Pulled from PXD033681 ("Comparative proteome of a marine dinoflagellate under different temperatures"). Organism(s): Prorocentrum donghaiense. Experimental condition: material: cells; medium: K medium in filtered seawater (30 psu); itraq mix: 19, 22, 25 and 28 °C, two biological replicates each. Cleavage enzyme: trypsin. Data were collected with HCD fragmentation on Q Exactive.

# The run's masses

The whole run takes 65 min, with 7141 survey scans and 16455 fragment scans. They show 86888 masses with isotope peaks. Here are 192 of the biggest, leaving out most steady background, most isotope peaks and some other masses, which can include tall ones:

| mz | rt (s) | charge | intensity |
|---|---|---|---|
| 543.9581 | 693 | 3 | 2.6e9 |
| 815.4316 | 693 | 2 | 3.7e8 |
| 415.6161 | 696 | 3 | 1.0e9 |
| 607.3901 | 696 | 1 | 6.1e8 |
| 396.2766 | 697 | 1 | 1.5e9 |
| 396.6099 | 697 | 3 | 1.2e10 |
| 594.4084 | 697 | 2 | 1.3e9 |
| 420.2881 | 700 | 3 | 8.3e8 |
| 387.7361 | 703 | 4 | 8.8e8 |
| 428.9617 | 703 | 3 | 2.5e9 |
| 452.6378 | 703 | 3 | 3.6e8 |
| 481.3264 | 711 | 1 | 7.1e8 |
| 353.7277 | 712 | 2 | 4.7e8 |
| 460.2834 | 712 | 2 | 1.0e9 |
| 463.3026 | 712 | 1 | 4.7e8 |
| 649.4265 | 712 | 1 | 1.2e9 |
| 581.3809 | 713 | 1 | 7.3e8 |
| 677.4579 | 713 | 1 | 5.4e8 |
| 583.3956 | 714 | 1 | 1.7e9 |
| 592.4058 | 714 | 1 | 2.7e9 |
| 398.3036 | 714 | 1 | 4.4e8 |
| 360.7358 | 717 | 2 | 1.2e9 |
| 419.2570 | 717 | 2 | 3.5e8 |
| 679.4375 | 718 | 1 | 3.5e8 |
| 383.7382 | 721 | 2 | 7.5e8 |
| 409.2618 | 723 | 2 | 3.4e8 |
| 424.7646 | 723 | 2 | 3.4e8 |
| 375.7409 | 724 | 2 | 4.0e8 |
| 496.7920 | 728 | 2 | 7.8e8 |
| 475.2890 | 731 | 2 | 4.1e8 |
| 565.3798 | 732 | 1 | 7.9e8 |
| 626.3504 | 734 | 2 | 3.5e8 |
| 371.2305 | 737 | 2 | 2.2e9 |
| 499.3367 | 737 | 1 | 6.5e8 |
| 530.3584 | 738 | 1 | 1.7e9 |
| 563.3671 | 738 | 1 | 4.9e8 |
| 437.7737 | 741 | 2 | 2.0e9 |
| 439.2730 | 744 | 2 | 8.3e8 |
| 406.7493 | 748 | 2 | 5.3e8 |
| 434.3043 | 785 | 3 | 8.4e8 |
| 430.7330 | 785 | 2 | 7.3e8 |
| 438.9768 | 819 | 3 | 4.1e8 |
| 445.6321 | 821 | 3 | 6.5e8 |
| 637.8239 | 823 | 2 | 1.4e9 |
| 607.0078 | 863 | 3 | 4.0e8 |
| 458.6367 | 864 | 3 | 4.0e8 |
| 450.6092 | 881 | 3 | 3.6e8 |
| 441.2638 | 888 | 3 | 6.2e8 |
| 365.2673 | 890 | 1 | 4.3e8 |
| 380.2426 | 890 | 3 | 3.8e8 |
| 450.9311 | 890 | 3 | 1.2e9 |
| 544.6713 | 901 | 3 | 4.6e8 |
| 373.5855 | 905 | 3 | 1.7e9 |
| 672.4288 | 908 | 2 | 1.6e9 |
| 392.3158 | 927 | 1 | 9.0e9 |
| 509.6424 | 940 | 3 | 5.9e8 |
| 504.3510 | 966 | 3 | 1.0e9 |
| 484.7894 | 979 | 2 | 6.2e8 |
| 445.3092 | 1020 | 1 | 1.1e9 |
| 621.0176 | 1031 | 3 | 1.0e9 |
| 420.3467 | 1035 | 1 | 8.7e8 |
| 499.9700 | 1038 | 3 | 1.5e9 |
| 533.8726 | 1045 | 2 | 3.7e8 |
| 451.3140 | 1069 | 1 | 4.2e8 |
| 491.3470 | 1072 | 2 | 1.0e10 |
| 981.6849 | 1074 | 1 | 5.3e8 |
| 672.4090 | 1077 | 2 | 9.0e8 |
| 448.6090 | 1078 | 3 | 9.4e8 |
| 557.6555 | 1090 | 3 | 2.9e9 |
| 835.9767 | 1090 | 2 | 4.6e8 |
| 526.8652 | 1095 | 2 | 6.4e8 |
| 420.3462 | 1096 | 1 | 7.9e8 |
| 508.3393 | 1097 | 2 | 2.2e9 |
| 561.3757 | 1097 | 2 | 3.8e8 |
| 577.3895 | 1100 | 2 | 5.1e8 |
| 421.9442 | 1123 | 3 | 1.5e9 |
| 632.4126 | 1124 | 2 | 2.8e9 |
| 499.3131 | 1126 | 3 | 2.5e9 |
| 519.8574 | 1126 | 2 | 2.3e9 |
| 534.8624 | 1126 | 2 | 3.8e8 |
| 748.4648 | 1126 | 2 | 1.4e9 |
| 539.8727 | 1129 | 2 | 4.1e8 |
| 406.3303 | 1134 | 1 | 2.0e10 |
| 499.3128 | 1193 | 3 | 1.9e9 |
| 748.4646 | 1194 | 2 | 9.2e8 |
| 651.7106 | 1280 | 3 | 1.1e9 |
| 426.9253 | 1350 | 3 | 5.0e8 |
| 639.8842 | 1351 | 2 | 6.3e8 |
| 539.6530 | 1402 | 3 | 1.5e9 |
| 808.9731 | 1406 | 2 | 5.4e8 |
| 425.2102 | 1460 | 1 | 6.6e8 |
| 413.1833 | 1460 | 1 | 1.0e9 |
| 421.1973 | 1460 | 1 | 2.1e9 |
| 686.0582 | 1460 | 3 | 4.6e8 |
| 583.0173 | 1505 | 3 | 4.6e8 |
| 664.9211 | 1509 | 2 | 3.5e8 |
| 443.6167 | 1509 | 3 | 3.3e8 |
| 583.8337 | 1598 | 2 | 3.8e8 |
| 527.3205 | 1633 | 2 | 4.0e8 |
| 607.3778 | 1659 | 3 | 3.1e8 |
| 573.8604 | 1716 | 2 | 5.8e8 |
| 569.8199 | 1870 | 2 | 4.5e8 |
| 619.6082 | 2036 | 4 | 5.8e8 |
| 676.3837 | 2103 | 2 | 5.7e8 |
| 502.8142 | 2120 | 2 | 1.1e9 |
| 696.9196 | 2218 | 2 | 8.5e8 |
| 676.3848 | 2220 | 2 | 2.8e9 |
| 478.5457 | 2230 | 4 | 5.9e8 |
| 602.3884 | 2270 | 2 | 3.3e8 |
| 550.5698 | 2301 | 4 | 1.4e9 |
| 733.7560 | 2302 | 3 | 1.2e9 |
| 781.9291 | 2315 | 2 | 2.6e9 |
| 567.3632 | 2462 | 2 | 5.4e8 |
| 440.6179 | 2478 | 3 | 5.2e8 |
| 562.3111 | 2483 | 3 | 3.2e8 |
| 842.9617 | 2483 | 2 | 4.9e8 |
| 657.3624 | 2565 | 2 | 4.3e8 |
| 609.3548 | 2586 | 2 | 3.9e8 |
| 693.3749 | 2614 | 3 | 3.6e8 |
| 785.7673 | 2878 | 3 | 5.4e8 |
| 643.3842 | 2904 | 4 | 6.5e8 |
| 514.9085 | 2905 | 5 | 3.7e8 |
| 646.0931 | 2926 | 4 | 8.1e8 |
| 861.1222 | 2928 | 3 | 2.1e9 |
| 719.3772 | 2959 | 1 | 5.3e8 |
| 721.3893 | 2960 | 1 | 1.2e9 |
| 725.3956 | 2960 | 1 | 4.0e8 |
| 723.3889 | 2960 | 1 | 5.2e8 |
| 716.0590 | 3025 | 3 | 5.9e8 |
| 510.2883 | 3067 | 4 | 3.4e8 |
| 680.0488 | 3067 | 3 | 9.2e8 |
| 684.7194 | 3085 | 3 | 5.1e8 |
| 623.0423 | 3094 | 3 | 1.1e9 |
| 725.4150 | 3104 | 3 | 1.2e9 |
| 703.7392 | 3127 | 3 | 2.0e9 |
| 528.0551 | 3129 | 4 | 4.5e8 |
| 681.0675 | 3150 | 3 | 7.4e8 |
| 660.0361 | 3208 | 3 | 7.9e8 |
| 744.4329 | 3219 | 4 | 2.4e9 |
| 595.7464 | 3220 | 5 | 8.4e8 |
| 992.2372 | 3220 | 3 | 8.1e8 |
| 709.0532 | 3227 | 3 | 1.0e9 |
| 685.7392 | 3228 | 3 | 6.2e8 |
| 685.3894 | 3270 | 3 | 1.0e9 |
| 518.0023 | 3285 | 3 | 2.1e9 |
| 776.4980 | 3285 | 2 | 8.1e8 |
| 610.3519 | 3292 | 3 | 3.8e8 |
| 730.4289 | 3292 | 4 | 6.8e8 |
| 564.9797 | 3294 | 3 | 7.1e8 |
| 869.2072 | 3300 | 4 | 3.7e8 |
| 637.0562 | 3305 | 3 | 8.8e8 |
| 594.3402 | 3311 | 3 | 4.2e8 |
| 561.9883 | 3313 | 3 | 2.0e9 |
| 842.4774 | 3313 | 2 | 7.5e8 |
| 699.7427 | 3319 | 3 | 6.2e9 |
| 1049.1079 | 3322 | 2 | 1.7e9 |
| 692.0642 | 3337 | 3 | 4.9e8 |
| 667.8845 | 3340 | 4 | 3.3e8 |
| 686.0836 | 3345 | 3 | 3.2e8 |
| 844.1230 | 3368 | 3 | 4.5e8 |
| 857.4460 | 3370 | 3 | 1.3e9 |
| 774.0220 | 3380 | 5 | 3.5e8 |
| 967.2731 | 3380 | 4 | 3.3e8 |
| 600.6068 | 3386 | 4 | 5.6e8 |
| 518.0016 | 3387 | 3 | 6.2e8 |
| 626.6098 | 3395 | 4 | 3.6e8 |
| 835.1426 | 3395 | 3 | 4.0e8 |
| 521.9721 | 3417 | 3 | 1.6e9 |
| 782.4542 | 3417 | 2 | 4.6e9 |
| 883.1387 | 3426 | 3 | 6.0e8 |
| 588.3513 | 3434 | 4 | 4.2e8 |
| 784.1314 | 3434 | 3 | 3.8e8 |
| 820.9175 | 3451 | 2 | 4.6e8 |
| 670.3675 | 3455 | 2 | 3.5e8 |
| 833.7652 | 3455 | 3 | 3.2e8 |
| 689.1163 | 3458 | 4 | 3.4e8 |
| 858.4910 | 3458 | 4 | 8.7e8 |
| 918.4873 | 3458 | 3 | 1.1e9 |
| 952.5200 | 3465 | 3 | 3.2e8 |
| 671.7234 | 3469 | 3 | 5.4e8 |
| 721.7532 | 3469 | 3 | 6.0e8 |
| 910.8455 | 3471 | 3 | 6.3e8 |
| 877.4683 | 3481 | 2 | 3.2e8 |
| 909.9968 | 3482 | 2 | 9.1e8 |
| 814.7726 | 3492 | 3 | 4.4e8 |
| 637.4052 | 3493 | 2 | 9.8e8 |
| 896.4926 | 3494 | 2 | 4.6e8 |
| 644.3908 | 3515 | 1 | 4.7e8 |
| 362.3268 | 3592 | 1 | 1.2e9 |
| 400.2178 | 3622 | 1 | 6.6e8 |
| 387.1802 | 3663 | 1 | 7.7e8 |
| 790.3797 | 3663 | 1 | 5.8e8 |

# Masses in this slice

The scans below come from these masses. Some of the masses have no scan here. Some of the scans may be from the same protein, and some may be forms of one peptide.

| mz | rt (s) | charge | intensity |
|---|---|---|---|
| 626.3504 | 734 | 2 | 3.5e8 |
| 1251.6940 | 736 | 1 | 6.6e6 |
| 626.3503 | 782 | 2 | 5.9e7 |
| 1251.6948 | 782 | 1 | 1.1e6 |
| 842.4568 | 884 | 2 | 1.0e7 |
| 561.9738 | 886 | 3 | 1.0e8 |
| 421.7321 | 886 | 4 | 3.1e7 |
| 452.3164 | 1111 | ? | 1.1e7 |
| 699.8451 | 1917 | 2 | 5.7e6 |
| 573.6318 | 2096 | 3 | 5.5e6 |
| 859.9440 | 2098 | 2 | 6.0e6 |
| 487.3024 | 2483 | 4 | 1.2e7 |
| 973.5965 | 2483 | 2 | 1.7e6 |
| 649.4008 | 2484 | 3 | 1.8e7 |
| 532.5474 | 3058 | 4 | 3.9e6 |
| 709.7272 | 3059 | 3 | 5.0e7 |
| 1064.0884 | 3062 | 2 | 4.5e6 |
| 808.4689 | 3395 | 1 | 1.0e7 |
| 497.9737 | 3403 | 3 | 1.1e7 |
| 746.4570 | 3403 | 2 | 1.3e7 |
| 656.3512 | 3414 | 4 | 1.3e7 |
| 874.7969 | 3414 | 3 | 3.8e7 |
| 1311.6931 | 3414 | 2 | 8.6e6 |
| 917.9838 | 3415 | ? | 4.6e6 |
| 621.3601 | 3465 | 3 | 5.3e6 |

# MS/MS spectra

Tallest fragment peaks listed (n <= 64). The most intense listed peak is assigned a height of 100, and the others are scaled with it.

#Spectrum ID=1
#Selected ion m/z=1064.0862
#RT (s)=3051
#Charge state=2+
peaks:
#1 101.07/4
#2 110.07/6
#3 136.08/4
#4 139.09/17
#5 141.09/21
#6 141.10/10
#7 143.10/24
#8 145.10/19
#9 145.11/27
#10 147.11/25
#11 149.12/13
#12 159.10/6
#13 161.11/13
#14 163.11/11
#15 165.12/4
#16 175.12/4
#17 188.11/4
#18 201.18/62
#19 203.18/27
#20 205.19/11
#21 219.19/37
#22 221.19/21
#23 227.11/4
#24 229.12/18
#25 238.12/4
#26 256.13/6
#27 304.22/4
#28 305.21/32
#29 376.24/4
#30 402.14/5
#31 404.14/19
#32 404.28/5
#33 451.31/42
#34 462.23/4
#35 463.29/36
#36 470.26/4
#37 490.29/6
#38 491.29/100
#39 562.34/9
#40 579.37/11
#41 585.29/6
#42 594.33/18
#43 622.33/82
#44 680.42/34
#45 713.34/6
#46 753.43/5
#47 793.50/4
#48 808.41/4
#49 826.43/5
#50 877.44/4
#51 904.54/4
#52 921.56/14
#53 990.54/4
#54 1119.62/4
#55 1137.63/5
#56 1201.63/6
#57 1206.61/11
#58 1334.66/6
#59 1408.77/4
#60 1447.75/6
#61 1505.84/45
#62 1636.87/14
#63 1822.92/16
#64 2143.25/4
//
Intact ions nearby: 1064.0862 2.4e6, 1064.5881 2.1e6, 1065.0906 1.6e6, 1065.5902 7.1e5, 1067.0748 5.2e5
Assignment: (itraq8)-WMPGTLTN(deam)QITQK(itraq8) (very strong, 99%)
What each peak is: y1 (451.31) | y2 (579.37) | y3 (680.42) | y4 (793.50) | y5 (921.56) | y7 (1137.63) | y10 (1408.77) | y11 (1505.84) | y11 2+ (753.43) | y12 (1636.87) | b1 (491.29) | b2 (622.33) | b5 (877.44) | b6 (990.54) | b8 (1206.61) | b9 (1334.66) | b10 (1447.75) | y2-NH3 (562.34) | y5-NH3 (904.54) | y7-H2O (1119.62) | a1 (463.29) | a2 (594.33) | internal PGT-H2O (238.12) | internal PGT (256.13) | internal PGTLT (470.26) | internal PGTLTN(deam) (585.29) | immonium Q (101.07) | tag ion (305.21)

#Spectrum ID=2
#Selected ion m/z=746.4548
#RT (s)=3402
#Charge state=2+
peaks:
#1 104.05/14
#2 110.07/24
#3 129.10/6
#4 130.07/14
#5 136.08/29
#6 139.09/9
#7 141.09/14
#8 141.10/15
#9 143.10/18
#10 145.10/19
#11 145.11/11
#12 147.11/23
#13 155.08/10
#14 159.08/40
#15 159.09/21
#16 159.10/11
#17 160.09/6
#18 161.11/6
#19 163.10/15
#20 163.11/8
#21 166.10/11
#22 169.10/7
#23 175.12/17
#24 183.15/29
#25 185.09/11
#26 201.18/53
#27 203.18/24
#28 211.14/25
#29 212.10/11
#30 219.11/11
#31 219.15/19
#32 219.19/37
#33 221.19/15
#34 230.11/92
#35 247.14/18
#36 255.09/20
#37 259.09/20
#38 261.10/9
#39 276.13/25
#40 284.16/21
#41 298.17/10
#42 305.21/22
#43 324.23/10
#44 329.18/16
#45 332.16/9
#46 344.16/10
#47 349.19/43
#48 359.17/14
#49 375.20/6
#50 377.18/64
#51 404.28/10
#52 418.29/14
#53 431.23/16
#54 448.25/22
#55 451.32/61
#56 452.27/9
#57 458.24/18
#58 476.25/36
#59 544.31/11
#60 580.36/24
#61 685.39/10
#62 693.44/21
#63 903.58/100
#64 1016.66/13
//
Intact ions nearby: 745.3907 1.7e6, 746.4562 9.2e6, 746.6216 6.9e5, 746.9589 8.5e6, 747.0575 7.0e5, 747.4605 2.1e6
Assignment: TGAFVIPLLEK(itraq8) (very strong, 99%)
What each peak is: y1 (451.32) | y2 (580.36) | y3 (693.44) | y5 (903.58) | y6 (1016.66) | b2 (159.08) | b3 (230.11) | b4 (377.18) | b5 (476.25) | b3-H2O (212.10) | b4-H2O (359.17) | b5-H2O (458.24) | a4 (349.19) | a5 (448.25) | internal GAF (276.13) | internal IPL (324.23) | internal GAFV (375.20) | tag ion (305.21)

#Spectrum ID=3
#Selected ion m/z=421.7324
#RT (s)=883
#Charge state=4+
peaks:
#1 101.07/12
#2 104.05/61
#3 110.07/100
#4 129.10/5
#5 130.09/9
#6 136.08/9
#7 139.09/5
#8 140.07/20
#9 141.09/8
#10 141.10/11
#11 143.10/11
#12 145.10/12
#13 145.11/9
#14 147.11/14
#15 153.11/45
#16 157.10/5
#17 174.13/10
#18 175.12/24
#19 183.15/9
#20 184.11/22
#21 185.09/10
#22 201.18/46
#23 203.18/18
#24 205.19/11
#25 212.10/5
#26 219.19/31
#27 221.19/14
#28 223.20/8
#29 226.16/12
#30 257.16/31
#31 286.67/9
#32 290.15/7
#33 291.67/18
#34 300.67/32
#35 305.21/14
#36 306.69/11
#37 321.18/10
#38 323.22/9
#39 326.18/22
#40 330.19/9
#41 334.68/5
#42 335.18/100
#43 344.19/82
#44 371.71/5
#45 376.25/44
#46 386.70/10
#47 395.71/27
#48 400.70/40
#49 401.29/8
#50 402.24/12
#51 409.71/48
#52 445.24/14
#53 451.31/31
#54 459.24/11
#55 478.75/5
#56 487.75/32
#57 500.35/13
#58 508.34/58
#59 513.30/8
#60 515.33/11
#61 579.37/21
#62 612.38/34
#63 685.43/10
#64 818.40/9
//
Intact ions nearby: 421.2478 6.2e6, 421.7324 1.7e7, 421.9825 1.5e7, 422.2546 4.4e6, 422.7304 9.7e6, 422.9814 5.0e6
Assignment: (itraq8)-AHSSMVGMAGK(itraq8) (very strong, 99%)
What each peak is: y1 (451.31) | y1 2+ (226.16) | y2 (508.34) | y3 (579.37) | b1 (376.25) | b2 (513.30) | b2 2+ (257.16) | b3 2+ (300.67) | b4 2+ (344.19) | b5 (818.40) | b5 2+ (409.71) | b6 2+ (459.24) | b7 2+ (487.75) | b3-H2O 2+ (291.67) | b4-H2O 2+ (335.18) | b5-H2O 2+ (400.70) | b7-H2O 2+ (478.75) | internal VG-CO (129.10) | internal VG (157.10) | immonium M (104.05) | immonium H (110.07) | tag ion (305.21)

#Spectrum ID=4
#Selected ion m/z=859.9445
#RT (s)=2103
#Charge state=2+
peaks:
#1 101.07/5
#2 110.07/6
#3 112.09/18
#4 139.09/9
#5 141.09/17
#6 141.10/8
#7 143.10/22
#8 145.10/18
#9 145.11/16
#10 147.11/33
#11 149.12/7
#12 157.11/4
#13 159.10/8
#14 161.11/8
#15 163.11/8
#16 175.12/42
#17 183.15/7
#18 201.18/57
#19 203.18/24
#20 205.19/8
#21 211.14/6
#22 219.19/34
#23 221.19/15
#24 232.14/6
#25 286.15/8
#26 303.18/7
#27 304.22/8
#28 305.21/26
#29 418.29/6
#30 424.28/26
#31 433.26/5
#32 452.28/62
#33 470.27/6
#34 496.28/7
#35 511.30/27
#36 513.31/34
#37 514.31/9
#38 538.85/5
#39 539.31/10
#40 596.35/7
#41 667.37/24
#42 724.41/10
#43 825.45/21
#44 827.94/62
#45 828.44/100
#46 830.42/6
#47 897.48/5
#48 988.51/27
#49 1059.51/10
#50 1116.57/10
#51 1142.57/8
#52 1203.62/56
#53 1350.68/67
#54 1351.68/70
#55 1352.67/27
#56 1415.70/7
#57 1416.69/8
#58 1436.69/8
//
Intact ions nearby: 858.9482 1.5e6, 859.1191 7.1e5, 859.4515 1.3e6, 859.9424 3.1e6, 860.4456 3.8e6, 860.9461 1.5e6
Assignment: (itraq8)-FSQYTGAM(ox)PLAGR (very strong, 99%)
What each peak is: y1 (175.12) | y2 (232.14) | y3 (303.18) | y5 (513.31) | b1 (452.28) | b2 (539.31) | b3 (667.37) | b4 (830.42) | b6 (988.51) | b10 (1416.69) | y1-H2O (157.11) | y3-NH3 (286.15) | y5-NH3 (496.28) | y6-CH4SO (596.35) | y8-CH4SO (724.41) | y9-CH4SO (825.45) | y11-CH4SO (1116.57) | b8-CH4SO (1142.57) | a1 (424.28) | prec-CH4SO 2+ (827.94) | immonium Q (101.07) | immonium R-NH3 (112.09) | prec-CH4SO 2+ 13C (828.44)

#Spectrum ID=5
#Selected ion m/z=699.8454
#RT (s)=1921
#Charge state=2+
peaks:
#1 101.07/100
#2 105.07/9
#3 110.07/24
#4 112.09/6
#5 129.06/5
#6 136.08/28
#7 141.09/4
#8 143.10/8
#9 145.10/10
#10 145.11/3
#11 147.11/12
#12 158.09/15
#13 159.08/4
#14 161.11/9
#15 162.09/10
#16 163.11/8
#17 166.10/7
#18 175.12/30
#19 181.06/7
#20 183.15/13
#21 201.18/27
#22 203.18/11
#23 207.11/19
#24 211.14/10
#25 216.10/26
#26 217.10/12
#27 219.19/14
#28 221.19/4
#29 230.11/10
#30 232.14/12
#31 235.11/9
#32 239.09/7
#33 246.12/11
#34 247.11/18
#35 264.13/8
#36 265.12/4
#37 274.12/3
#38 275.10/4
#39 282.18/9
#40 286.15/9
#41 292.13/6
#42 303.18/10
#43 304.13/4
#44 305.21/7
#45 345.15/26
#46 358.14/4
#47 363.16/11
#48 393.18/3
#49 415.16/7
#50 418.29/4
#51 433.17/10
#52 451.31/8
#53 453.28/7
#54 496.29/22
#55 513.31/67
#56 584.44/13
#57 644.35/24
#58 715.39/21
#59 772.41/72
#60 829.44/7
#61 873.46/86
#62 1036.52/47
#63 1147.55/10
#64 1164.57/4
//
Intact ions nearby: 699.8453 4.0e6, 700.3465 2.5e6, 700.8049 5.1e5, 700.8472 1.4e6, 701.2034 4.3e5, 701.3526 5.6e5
Relative to scan 4, this peptide measures about 320.20 Da lighter. Recurring here: scan 4's y1, y2, y3 and y5.
Assignment: FSQYTGAMPLAGR (very strong, 99%)
What each peak is: y1 (175.12) | y2 (232.14) | y3 (303.18) | y5 (513.31) | y6 (644.35) | y7 (715.39) | y8 (772.41) | y9 (873.46) | y10 (1036.52) | y11 (1164.57) | b2 (235.11) | b3 (363.16) | y1-NH3 (158.09) | y3-NH3 (286.15) | y5-NH3 (496.29) | y11-NH3 (1147.55) | b2-H2O (217.10) | b3-H2O (345.15) | a2 (207.11) | internal GA (129.06) | internal TG (159.08) | internal PL-CO (183.15) | internal PL (211.14) | internal SQ (216.10) | internal TGA (230.11) | internal YT-H2O (247.11) | internal QY-CO (264.13) | internal YT (265.12) | internal PLA (282.18) | internal QY (292.13) | internal QYT (393.18) | immonium Q (101.07) | immonium R-NH3 (112.09) | immonium Y (136.08)

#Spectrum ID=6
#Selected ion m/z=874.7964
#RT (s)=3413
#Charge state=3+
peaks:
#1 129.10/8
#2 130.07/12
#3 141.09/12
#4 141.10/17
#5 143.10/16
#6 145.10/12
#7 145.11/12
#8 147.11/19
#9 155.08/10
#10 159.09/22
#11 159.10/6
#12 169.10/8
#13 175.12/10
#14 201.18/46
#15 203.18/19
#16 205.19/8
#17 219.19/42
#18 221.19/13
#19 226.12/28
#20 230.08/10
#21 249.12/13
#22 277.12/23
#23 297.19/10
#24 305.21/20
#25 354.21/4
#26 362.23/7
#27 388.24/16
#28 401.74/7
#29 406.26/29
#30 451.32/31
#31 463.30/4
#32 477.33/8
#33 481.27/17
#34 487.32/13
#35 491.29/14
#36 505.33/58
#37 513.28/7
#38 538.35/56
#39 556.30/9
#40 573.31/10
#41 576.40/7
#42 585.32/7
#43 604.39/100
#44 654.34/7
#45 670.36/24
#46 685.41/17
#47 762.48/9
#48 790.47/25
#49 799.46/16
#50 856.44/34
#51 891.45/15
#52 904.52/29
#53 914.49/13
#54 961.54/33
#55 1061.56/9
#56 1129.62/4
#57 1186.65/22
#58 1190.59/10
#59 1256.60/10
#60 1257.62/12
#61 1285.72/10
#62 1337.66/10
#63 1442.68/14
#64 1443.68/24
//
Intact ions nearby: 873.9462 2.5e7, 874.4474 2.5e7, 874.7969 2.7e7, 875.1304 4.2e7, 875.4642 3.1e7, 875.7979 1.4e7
Assignment: (itraq8)-TVVWNGPAGVFEFDNFSK(itraq8) (very strong, 99%)
What each peak is: y1 (451.32) | y2 (538.35) | y3 (685.41) | y4 (799.46) | y5 (914.49) | y6 (1061.56) | y7 (1190.59) | y8 (1337.66) | b1 (406.26) | b2 (505.33) | b3 (604.39) | b4 (790.47) | b5 (904.52) | b6 (961.54) | b8 (1129.62) | b9 (1186.65) | b10 (1285.72) | b2-H2O (487.32) | a2 (477.33) | a3 (576.40) | a4 (762.48) | internal PA-CO (141.10) | internal GP (155.08) | internal PA (169.10) | internal GPA (226.12) | internal DN (230.08) | internal FE-CO (249.12) | internal FE (277.12) | immonium W (159.09) | tag ion (305.21)

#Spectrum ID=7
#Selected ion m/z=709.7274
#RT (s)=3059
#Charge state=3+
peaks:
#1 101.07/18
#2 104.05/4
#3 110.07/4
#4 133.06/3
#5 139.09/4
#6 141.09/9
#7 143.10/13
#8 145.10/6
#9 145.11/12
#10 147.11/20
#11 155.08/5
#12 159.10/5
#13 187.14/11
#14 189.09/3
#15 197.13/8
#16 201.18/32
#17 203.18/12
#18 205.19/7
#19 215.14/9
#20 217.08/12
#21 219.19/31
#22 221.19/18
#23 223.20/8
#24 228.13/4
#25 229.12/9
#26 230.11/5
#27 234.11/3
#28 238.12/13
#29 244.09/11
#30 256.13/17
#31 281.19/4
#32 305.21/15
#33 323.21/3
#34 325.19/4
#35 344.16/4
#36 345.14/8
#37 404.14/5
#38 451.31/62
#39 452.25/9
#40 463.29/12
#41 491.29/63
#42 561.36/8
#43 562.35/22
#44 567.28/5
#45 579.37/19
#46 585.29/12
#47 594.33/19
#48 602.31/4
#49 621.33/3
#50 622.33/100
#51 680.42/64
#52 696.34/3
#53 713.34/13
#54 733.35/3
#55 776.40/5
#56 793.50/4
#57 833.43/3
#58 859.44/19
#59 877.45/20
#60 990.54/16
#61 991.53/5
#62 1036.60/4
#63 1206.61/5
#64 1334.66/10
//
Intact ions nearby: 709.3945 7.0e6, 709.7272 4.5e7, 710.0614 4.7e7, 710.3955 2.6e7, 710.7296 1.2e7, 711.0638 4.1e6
The same neutral mass as scan 1, at another charge and at about the same time. The peaks in common include scan 1's b2, b5, b8, b9, y1, y2, y3 and y4.
Assignment: (itraq8)-WMPGTLTN(deam)QITQK(itraq8) (strong, 95%)
What each peak is: y1 (451.31) | y2 (579.37) | y3 (680.42) | y4 (793.50) | b1 (491.29) | b2 (622.33) | b4 (776.40) | b5 (877.45) | b8 (1206.61) | b9 (1334.66) | y2-H2O (561.36) | y2-NH3 (562.35) | b5-H2O (859.44) | a1 (463.29) | a2 (594.33) | internal PG (155.08) | internal TL-CO (187.14) | internal TN(deam)-CO (189.09) | internal TL-H2O (197.13) | internal TL (215.14) | internal TN(deam) (217.08) | internal TQ (230.11) | internal PGT-H2O (238.12) | internal N(deam)Q (244.09) | internal PGT (256.13) | internal TN(deam)Q (345.14) | immonium Q (101.07) | immonium M (104.05)

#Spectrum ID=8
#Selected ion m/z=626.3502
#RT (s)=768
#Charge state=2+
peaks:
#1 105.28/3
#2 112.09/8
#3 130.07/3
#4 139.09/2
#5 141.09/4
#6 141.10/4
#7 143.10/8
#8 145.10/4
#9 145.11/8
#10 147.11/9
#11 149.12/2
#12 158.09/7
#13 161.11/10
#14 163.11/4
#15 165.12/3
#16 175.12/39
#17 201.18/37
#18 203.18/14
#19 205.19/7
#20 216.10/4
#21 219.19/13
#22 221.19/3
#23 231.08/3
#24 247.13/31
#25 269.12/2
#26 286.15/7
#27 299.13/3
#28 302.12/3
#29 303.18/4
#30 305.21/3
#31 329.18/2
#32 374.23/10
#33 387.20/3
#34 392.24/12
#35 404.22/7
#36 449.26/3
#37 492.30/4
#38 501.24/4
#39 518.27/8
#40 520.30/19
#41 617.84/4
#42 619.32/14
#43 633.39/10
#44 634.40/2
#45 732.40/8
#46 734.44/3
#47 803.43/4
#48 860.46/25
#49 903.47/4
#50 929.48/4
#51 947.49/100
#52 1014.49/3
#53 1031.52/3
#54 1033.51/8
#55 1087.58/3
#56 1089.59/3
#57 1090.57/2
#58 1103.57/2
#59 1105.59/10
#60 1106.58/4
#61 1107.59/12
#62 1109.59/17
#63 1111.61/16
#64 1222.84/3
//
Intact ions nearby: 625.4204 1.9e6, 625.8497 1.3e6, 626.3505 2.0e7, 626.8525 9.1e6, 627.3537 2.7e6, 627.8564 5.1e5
Assignment: (itraq8)-SGAITNTQR (very strong, 99%)
What each peak is: y1 (175.12) | y2 (303.18) | y3 (404.22) | y4 (518.27) | y5 (619.32) | y6 (732.40) | y7 (803.43) | y8 (860.46) | b1 (392.24) | b2 (449.26) | b3 (520.30) | b4 (633.39) | b5 (734.44) | y1-NH3 (158.09) | y2-NH3 (286.15) | y3-NH3 (387.20) | y4-NH3 (501.24) | a3 (492.30) | prec-NH3 2+ (617.84) | internal ITN (329.18) | immonium R-NH3 (112.09)

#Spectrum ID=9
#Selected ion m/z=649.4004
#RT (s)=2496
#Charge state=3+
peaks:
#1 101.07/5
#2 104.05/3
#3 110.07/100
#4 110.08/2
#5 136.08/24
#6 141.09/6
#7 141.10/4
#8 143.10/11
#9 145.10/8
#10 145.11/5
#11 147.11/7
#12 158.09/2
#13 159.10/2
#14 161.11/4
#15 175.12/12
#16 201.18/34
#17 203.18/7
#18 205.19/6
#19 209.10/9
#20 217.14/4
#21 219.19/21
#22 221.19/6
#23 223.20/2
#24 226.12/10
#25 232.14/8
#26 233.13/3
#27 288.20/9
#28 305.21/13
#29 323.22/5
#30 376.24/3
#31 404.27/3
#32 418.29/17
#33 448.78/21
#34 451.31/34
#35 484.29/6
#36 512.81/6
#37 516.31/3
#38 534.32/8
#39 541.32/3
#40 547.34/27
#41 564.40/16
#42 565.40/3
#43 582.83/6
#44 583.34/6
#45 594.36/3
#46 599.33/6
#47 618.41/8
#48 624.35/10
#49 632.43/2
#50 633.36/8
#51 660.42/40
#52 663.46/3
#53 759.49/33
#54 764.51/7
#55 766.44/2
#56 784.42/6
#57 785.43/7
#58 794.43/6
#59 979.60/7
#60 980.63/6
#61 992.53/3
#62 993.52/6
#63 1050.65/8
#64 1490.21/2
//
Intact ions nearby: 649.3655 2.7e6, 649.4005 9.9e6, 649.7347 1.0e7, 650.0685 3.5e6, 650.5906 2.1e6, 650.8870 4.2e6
Assignment: (itraq8)-IELVHAGGTTVLK(itraq8) (very strong, 99%)
What each peak is: y1 (451.31) | y2 (564.40) | y3 (663.46) | y4 (764.51) | y7 (979.60) | y8 (1050.65) | y9 2+ (594.36) | b1 (418.29) | b2 (547.34) | b3 (660.42) | b4 (759.49) | b5 2+ (448.78) | b6 2+ (484.29) | b7 2+ (512.81) | b8 2+ (541.32) | b9-H2O 2+ (582.83) | b10-H2O 2+ (633.36) | a3 (632.43) | internal HA (209.10) | immonium H (110.07) | tag ion (305.21) | b9-H2O 2+ 13C (583.34)

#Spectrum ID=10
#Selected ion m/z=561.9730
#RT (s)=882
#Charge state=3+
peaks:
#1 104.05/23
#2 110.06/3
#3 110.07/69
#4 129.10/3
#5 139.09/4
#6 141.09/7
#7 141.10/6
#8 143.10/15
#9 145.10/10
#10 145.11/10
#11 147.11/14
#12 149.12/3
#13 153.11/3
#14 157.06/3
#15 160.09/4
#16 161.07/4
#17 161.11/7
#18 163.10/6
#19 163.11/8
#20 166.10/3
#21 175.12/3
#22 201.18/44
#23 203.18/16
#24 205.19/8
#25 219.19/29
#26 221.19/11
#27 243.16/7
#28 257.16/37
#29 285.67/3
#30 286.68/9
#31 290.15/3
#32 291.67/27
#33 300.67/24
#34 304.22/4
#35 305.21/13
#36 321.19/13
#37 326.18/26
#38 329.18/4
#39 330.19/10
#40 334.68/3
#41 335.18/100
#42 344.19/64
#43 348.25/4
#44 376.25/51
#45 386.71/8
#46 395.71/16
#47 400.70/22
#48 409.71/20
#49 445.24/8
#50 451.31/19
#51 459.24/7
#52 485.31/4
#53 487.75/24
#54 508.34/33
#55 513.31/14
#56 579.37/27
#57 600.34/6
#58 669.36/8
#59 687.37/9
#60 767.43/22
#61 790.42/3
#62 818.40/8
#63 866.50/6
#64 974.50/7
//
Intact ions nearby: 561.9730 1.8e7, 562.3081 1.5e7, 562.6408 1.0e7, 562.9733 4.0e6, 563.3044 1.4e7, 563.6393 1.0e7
The same neutral mass as scan 3, in a different charge state and at about the same time. Shared peaks include that scan's b4 2+, b5, b5 2+, b6 2+, b7 2+, y1, y2 and y3.
Assignment: (itraq8)-AHSSMVGMAGK(itraq8) (very strong, 99%)
What each peak is: y1 (451.31) | y2 (508.34) | y3 (579.37) | y5 (767.43) | y6 (866.50) | b1 (376.25) | b2 (513.31) | b2 2+ (257.16) | b3 2+ (300.67) | b4 (687.37) | b4 2+ (344.19) | b5 (818.40) | b5 2+ (409.71) | b6 2+ (459.24) | b7 (974.50) | b7 2+ (487.75) | b3-H2O 2+ (291.67) | b4-H2O (669.36) | b4-H2O 2+ (335.18) | b5-H2O 2+ (400.70) | a1 (348.25) | a2 (485.31) | a5 (790.42) | immonium M (104.05) | immonium H (110.07)

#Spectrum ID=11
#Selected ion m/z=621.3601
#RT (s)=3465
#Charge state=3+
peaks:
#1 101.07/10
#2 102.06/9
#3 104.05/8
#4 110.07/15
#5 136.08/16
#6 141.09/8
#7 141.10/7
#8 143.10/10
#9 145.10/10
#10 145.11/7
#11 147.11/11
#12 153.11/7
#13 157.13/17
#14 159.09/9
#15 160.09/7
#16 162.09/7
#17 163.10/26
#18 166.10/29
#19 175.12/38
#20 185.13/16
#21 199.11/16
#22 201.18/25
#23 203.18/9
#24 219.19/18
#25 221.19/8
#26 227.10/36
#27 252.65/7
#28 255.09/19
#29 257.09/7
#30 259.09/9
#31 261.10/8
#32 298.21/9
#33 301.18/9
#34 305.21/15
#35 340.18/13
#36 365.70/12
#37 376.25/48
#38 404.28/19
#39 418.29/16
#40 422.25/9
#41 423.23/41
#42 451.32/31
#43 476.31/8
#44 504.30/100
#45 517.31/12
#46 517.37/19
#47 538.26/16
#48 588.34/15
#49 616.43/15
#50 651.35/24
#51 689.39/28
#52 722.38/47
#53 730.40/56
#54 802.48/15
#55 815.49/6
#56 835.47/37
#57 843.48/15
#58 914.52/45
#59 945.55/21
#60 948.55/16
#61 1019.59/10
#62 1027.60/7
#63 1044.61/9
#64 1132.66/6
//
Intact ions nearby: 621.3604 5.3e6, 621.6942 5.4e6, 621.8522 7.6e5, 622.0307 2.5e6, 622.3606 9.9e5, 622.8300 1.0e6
Assignment: (itraq8)-AQPELAILAIN(deam)TFR (very strong, 99%)
What each peak is: y1 (175.12) | y3 (423.23) | y4 (538.26) | y5 (651.35) | y6 (722.38) | y7 (835.47) | y8 (948.55) | y9 (1019.59) | b1 (376.25) | b2 (504.30) | b4 (730.40) | b5 (843.48) | b6 (914.52) | b7 (1027.60) | a2 (476.31) | a5 (815.49) | internal LA-CO (157.13) | internal LA (185.13) | internal PE-CO (199.11) | internal PE (227.10) | internal LAI (298.21) | internal PEL (340.18) | immonium Q (101.07) | immonium E (102.06) | tag ion (305.21)

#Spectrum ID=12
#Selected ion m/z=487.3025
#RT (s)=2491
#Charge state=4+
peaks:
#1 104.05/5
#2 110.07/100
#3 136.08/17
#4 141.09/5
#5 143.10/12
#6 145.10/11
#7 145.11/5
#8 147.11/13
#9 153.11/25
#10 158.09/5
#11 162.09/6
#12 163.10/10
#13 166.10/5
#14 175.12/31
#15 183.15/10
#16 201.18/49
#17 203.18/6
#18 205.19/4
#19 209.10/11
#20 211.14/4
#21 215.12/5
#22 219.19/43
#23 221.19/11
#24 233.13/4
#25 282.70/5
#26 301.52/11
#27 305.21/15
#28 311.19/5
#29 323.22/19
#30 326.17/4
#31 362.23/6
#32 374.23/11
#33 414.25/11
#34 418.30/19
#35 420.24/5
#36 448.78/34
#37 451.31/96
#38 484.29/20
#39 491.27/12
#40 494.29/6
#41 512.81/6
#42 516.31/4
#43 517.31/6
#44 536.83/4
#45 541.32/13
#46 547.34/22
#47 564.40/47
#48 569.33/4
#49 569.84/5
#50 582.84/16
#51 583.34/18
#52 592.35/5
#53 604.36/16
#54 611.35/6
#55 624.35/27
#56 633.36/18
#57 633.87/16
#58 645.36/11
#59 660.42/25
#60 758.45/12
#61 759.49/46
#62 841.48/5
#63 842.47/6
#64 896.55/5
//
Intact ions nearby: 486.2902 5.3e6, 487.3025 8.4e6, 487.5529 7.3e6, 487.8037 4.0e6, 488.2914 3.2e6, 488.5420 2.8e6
Same neutral mass as scan 9, at another charge and at about the same time. The peaks in common include scan 9's b3, b4, b5 2+, b6 2+, b7 2+, b8 2+, y1 and y2.
Assignment: (itraq8)-IELVHAGGTTVLK(itraq8) (very strong, 99%)
What each peak is: y1 (451.31) | y2 (564.40) | y2 2+ (282.70) | b1 (418.30) | b2 (547.34) | b3 (660.42) | b4 (759.49) | b5 (896.55) | b5 2+ (448.78) | b6 2+ (484.29) | b7 2+ (512.81) | b8 2+ (541.32) | y8-NH3 2+ (517.31) | b9-H2O 2+ (582.84) | b10-H2O 2+ (633.36) | internal HA (209.10) | immonium H (110.07) | tag ion (305.21) | b9-H2O 2+ 13C (583.34)

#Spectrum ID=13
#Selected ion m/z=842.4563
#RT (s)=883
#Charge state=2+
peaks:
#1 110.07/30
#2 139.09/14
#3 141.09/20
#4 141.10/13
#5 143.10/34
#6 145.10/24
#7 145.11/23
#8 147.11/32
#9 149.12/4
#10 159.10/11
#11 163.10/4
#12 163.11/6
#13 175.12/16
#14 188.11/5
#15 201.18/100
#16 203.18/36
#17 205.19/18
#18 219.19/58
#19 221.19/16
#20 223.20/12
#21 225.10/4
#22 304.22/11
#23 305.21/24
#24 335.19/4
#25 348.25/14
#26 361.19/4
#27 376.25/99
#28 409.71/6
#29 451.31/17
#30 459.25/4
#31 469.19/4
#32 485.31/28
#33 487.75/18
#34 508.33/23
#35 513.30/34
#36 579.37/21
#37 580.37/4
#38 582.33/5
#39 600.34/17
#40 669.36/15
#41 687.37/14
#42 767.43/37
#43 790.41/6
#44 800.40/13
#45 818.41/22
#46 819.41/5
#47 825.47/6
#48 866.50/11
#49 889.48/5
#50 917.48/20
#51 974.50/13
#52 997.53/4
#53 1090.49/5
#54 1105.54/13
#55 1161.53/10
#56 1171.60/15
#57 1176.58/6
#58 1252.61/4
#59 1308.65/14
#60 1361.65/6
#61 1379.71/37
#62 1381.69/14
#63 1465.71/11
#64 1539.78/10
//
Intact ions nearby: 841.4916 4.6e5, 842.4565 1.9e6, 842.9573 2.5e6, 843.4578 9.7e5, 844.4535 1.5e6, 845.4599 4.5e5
The same neutral mass as scan 10, in a different charge state and at about the same time. The peaks in common include that scan's b6 2+, b7, b7 2+, y1, y2, y3, y5 and y6.
Assignment: (itraq8)-AHSSMVGMAGK(itraq8) (very strong, 99%)
What each peak is: y1 (451.31) | y2 (508.33) | y3 (579.37) | y5 (767.43) | y6 (866.50) | y7 (997.53) | y9 (1171.60) | y10 (1308.65) | b1 (376.25) | b2 (513.30) | b3 (600.34) | b4 (687.37) | b5 (818.41) | b5 2+ (409.71) | b6 (917.48) | b6 2+ (459.25) | b7 (974.50) | b7 2+ (487.75) | b8 (1105.54) | b9 (1176.58) | b3-H2O (582.33) | b4-H2O (669.36) | b5-H2O (800.40) | a1 (348.25) | a2 (485.31) | a5 (790.41) | a6 (889.48) | internal HS (225.10) | immonium H (110.07) | tag ion (305.21)

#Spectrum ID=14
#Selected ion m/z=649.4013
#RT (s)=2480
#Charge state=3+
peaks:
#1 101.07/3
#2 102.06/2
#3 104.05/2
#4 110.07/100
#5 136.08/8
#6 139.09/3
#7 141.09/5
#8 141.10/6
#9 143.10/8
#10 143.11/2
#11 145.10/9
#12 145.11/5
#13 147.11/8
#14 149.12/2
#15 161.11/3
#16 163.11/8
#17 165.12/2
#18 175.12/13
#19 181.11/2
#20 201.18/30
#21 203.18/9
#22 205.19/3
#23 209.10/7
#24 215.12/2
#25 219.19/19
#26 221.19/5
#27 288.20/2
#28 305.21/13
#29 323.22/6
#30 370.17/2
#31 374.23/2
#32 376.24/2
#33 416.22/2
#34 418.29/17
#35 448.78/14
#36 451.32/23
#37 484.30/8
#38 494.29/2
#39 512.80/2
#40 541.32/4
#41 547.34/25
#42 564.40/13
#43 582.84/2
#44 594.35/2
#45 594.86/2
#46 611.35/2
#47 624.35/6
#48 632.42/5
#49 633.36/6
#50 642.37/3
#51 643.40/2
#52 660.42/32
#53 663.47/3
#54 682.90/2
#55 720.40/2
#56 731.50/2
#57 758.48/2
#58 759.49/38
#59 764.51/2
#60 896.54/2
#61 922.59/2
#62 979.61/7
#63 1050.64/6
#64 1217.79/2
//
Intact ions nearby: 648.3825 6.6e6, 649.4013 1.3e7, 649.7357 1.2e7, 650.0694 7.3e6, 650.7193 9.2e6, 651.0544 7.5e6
Same neutral mass as scan 12, at another charge and at about the same time. Shared peaks include that scan's b4, b5, b5 2+, b6 2+, b7 2+, b8 2+, y1 and y2.
Assignment: (itraq8)-IELVHAGGTTVLK(itraq8) (very strong, 99%)
What each peak is: y1 (451.32) | y2 (564.40) | y3 (663.47) | y4 (764.51) | y6 (922.59) | y7 (979.61) | y8 (1050.64) | y9 2+ (594.35) | b1 (418.29) | b2 (547.34) | b3 (660.42) | b4 (759.49) | b5 (896.54) | b5 2+ (448.78) | b6 2+ (484.30) | b7 2+ (512.80) | b8 2+ (541.32) | b10 2+ (642.37) | b9-H2O 2+ (582.84) | b10-H2O 2+ (633.36) | b11-H2O 2+ (682.90) | a3 (632.42) | a4 (731.50) | prec-H2O 3+ (643.40) | internal HA-CO (181.11) | internal HA (209.10) | immonium E (102.06) | immonium H (110.07) | tag ion (305.21)

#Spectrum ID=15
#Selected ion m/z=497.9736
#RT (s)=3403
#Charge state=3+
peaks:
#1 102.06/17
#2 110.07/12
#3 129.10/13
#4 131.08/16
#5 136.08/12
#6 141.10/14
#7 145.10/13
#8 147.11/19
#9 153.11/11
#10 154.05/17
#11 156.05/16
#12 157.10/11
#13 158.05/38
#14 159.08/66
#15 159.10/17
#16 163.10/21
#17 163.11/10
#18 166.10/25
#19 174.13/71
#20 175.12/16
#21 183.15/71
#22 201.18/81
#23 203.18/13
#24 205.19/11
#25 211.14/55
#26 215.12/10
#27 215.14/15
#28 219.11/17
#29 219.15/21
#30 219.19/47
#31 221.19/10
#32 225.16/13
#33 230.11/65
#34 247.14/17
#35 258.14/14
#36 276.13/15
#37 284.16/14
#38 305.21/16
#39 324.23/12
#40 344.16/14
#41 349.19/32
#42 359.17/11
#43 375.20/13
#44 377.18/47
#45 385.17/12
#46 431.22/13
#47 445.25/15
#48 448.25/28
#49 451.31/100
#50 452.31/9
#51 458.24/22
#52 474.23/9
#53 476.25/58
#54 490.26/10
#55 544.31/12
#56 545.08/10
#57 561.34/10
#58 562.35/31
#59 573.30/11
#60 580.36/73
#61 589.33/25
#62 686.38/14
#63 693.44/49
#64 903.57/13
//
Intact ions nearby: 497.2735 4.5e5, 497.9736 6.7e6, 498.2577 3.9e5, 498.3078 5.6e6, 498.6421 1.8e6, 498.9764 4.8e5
The same neutral mass as scan 2, in a different charge state and at about the same time. The peaks in common include that scan's b2, b3, b4, b5, y1, y2, y3 and y5.
Assignment: TGAFVIPLLEK(itraq8) (very strong, 99%)
What each peak is: y1 (451.31) | y2 (580.36) | y3 (693.44) | y5 (903.57) | b2 (159.08) | b3 (230.11) | b4 (377.18) | b5 (476.25) | b6 (589.33) | b7 (686.38) | y2-H2O (562.35) | b4-H2O (359.17) | b5-H2O (458.24) | a2 (131.08) | a4 (349.19) | a5 (448.25) | a6 (561.34) | internal GAF (276.13) | internal IPL (324.23) | internal GAFV (375.20) | immonium E (102.06) | tag ion (305.21)

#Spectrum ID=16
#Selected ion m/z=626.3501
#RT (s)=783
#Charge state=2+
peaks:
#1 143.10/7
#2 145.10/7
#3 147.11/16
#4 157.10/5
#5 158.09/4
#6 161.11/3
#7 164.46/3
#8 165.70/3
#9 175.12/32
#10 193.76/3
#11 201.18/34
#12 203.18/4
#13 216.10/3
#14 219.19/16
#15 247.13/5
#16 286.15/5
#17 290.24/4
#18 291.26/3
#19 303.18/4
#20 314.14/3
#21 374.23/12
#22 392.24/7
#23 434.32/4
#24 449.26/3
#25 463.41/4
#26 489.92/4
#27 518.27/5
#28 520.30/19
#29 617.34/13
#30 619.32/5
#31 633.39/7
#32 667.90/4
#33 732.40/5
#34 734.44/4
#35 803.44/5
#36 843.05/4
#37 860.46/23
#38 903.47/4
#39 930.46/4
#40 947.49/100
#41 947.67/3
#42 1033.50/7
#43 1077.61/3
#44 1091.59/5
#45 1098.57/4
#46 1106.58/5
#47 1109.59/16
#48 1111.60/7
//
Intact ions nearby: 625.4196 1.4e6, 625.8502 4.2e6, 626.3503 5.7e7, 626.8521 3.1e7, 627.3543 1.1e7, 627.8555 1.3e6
Same precursor as scan 8 and at about the same time. Shared peaks include that scan's b5, y1, y2, y4, y5, y6, y7 and y8.
Assignment: (itraq8)-SGAITNTQR (very strong, 99%)
What each peak is: y1 (175.12) | y2 (303.18) | y4 (518.27) | y5 (619.32) | y6 (732.40) | y7 (803.44) | y8 (860.46) | b1 (392.24) | b2 (449.26) | b3 (520.30) | b4 (633.39) | b5 (734.44) | y1-NH3 (158.09) | y2-NH3 (286.15) | prec-H2O 2+ (617.34)

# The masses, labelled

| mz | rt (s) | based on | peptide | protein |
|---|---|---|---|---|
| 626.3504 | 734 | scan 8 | (itraq8)-SGAITNTQR | Phosphoglycerate kinase (A0ABN9RH77) |
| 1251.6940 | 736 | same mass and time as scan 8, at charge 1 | (itraq8)-SGAITNTQR | Phosphoglycerate kinase (A0ABN9RH77) |
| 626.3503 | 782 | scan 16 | (itraq8)-SGAITNTQR | Phosphoglycerate kinase (A0ABN9RH77) |
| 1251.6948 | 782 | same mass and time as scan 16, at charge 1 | (itraq8)-SGAITNTQR | Phosphoglycerate kinase (A0ABN9RH77) |
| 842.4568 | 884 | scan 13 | (itraq8)-AHSSMVGMAGK(itraq8) | Phosphoglycerate kinase (A0ABN9RH77) |
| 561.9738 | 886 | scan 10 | (itraq8)-AHSSMVGMAGK(itraq8) | Phosphoglycerate kinase (A0ABN9RH77) |
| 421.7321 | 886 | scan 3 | (itraq8)-AHSSMVGMAGK(itraq8) | Phosphoglycerate kinase (A0ABN9RH77) |
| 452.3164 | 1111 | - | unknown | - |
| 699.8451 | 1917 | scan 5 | FSQYTGAMPLAGR | Small ribosomal subunit protein uS2 (A0ABN9Q667) |
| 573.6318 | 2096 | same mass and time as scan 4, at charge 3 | (itraq8)-FSQYTGAM(ox)PLAGR | Small ribosomal subunit protein uS2 (A0ABN9Q667) |
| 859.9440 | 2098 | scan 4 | (itraq8)-FSQYTGAM(ox)PLAGR | Small ribosomal subunit protein uS2 (A0ABN9Q667) |
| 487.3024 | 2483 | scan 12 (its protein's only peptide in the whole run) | (itraq8)-IELVHAGGTTVLK(itraq8) | EF-hand domain-containing protein (A0ABN9T379) (rests on one peptide) |
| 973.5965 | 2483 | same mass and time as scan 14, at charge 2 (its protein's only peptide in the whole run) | (itraq8)-IELVHAGGTTVLK(itraq8) | EF-hand domain-containing protein (A0ABN9T379) (rests on one peptide) |
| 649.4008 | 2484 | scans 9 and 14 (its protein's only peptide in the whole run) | (itraq8)-IELVHAGGTTVLK(itraq8) | EF-hand domain-containing protein (A0ABN9T379) (rests on one peptide) |
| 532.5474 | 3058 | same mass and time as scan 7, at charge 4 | (itraq8)-WMPGTLTN(deam)QITQK(itraq8) | Small ribosomal subunit protein uS2 (A0ABN9Q667) |
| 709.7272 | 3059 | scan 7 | (itraq8)-WMPGTLTN(deam)QITQK(itraq8) | Small ribosomal subunit protein uS2 (A0ABN9Q667) |
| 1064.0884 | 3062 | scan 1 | (itraq8)-WMPGTLTN(deam)QITQK(itraq8) | Small ribosomal subunit protein uS2 (A0ABN9Q667) |
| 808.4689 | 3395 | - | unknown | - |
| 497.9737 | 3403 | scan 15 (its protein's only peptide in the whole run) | TGAFVIPLLEK(itraq8) | Helicase ATP-binding domain-containing protein (A0ABN9QR87) (rests on one peptide) |
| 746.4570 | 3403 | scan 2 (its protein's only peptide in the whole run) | TGAFVIPLLEK(itraq8) | Helicase ATP-binding domain-containing protein (A0ABN9QR87) (rests on one peptide) |
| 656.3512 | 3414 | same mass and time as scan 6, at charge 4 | (itraq8)-TVVWNGPAGVFEFDNFSK(itraq8) | Phosphoglycerate kinase (A0ABN9RH77) |
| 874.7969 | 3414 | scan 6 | (itraq8)-TVVWNGPAGVFEFDNFSK(itraq8) | Phosphoglycerate kinase (A0ABN9RH77) |
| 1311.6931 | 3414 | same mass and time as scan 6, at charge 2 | (itraq8)-TVVWNGPAGVFEFDNFSK(itraq8) | Phosphoglycerate kinase (A0ABN9RH77) |
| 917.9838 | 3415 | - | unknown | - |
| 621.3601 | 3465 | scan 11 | (itraq8)-AQPELAILAIN(deam)TFR | Clathrin/coatomer adaptor adaptin-like N-terminal domain-containing protein (A0ABN9PH44) |

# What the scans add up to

- Scans 1, 4, 5 and 7: 2 peptides of Small ribosomal subunit protein uS2 (PCOR1329_LOCUS8151, A0ABN9Q667, Prorocentrum cordatum). These scans cover residues 84-109 of its 266 residues.
- Scans 3, 6, 8, 10, 13 and 16: 3 peptides of Phosphoglycerate kinase (PCOR1329_LOCUS20722, A0ABN9RH77, Prorocentrum cordatum). These scans cover residues 33-41, 173-183 and 337-354 of its 422 residues.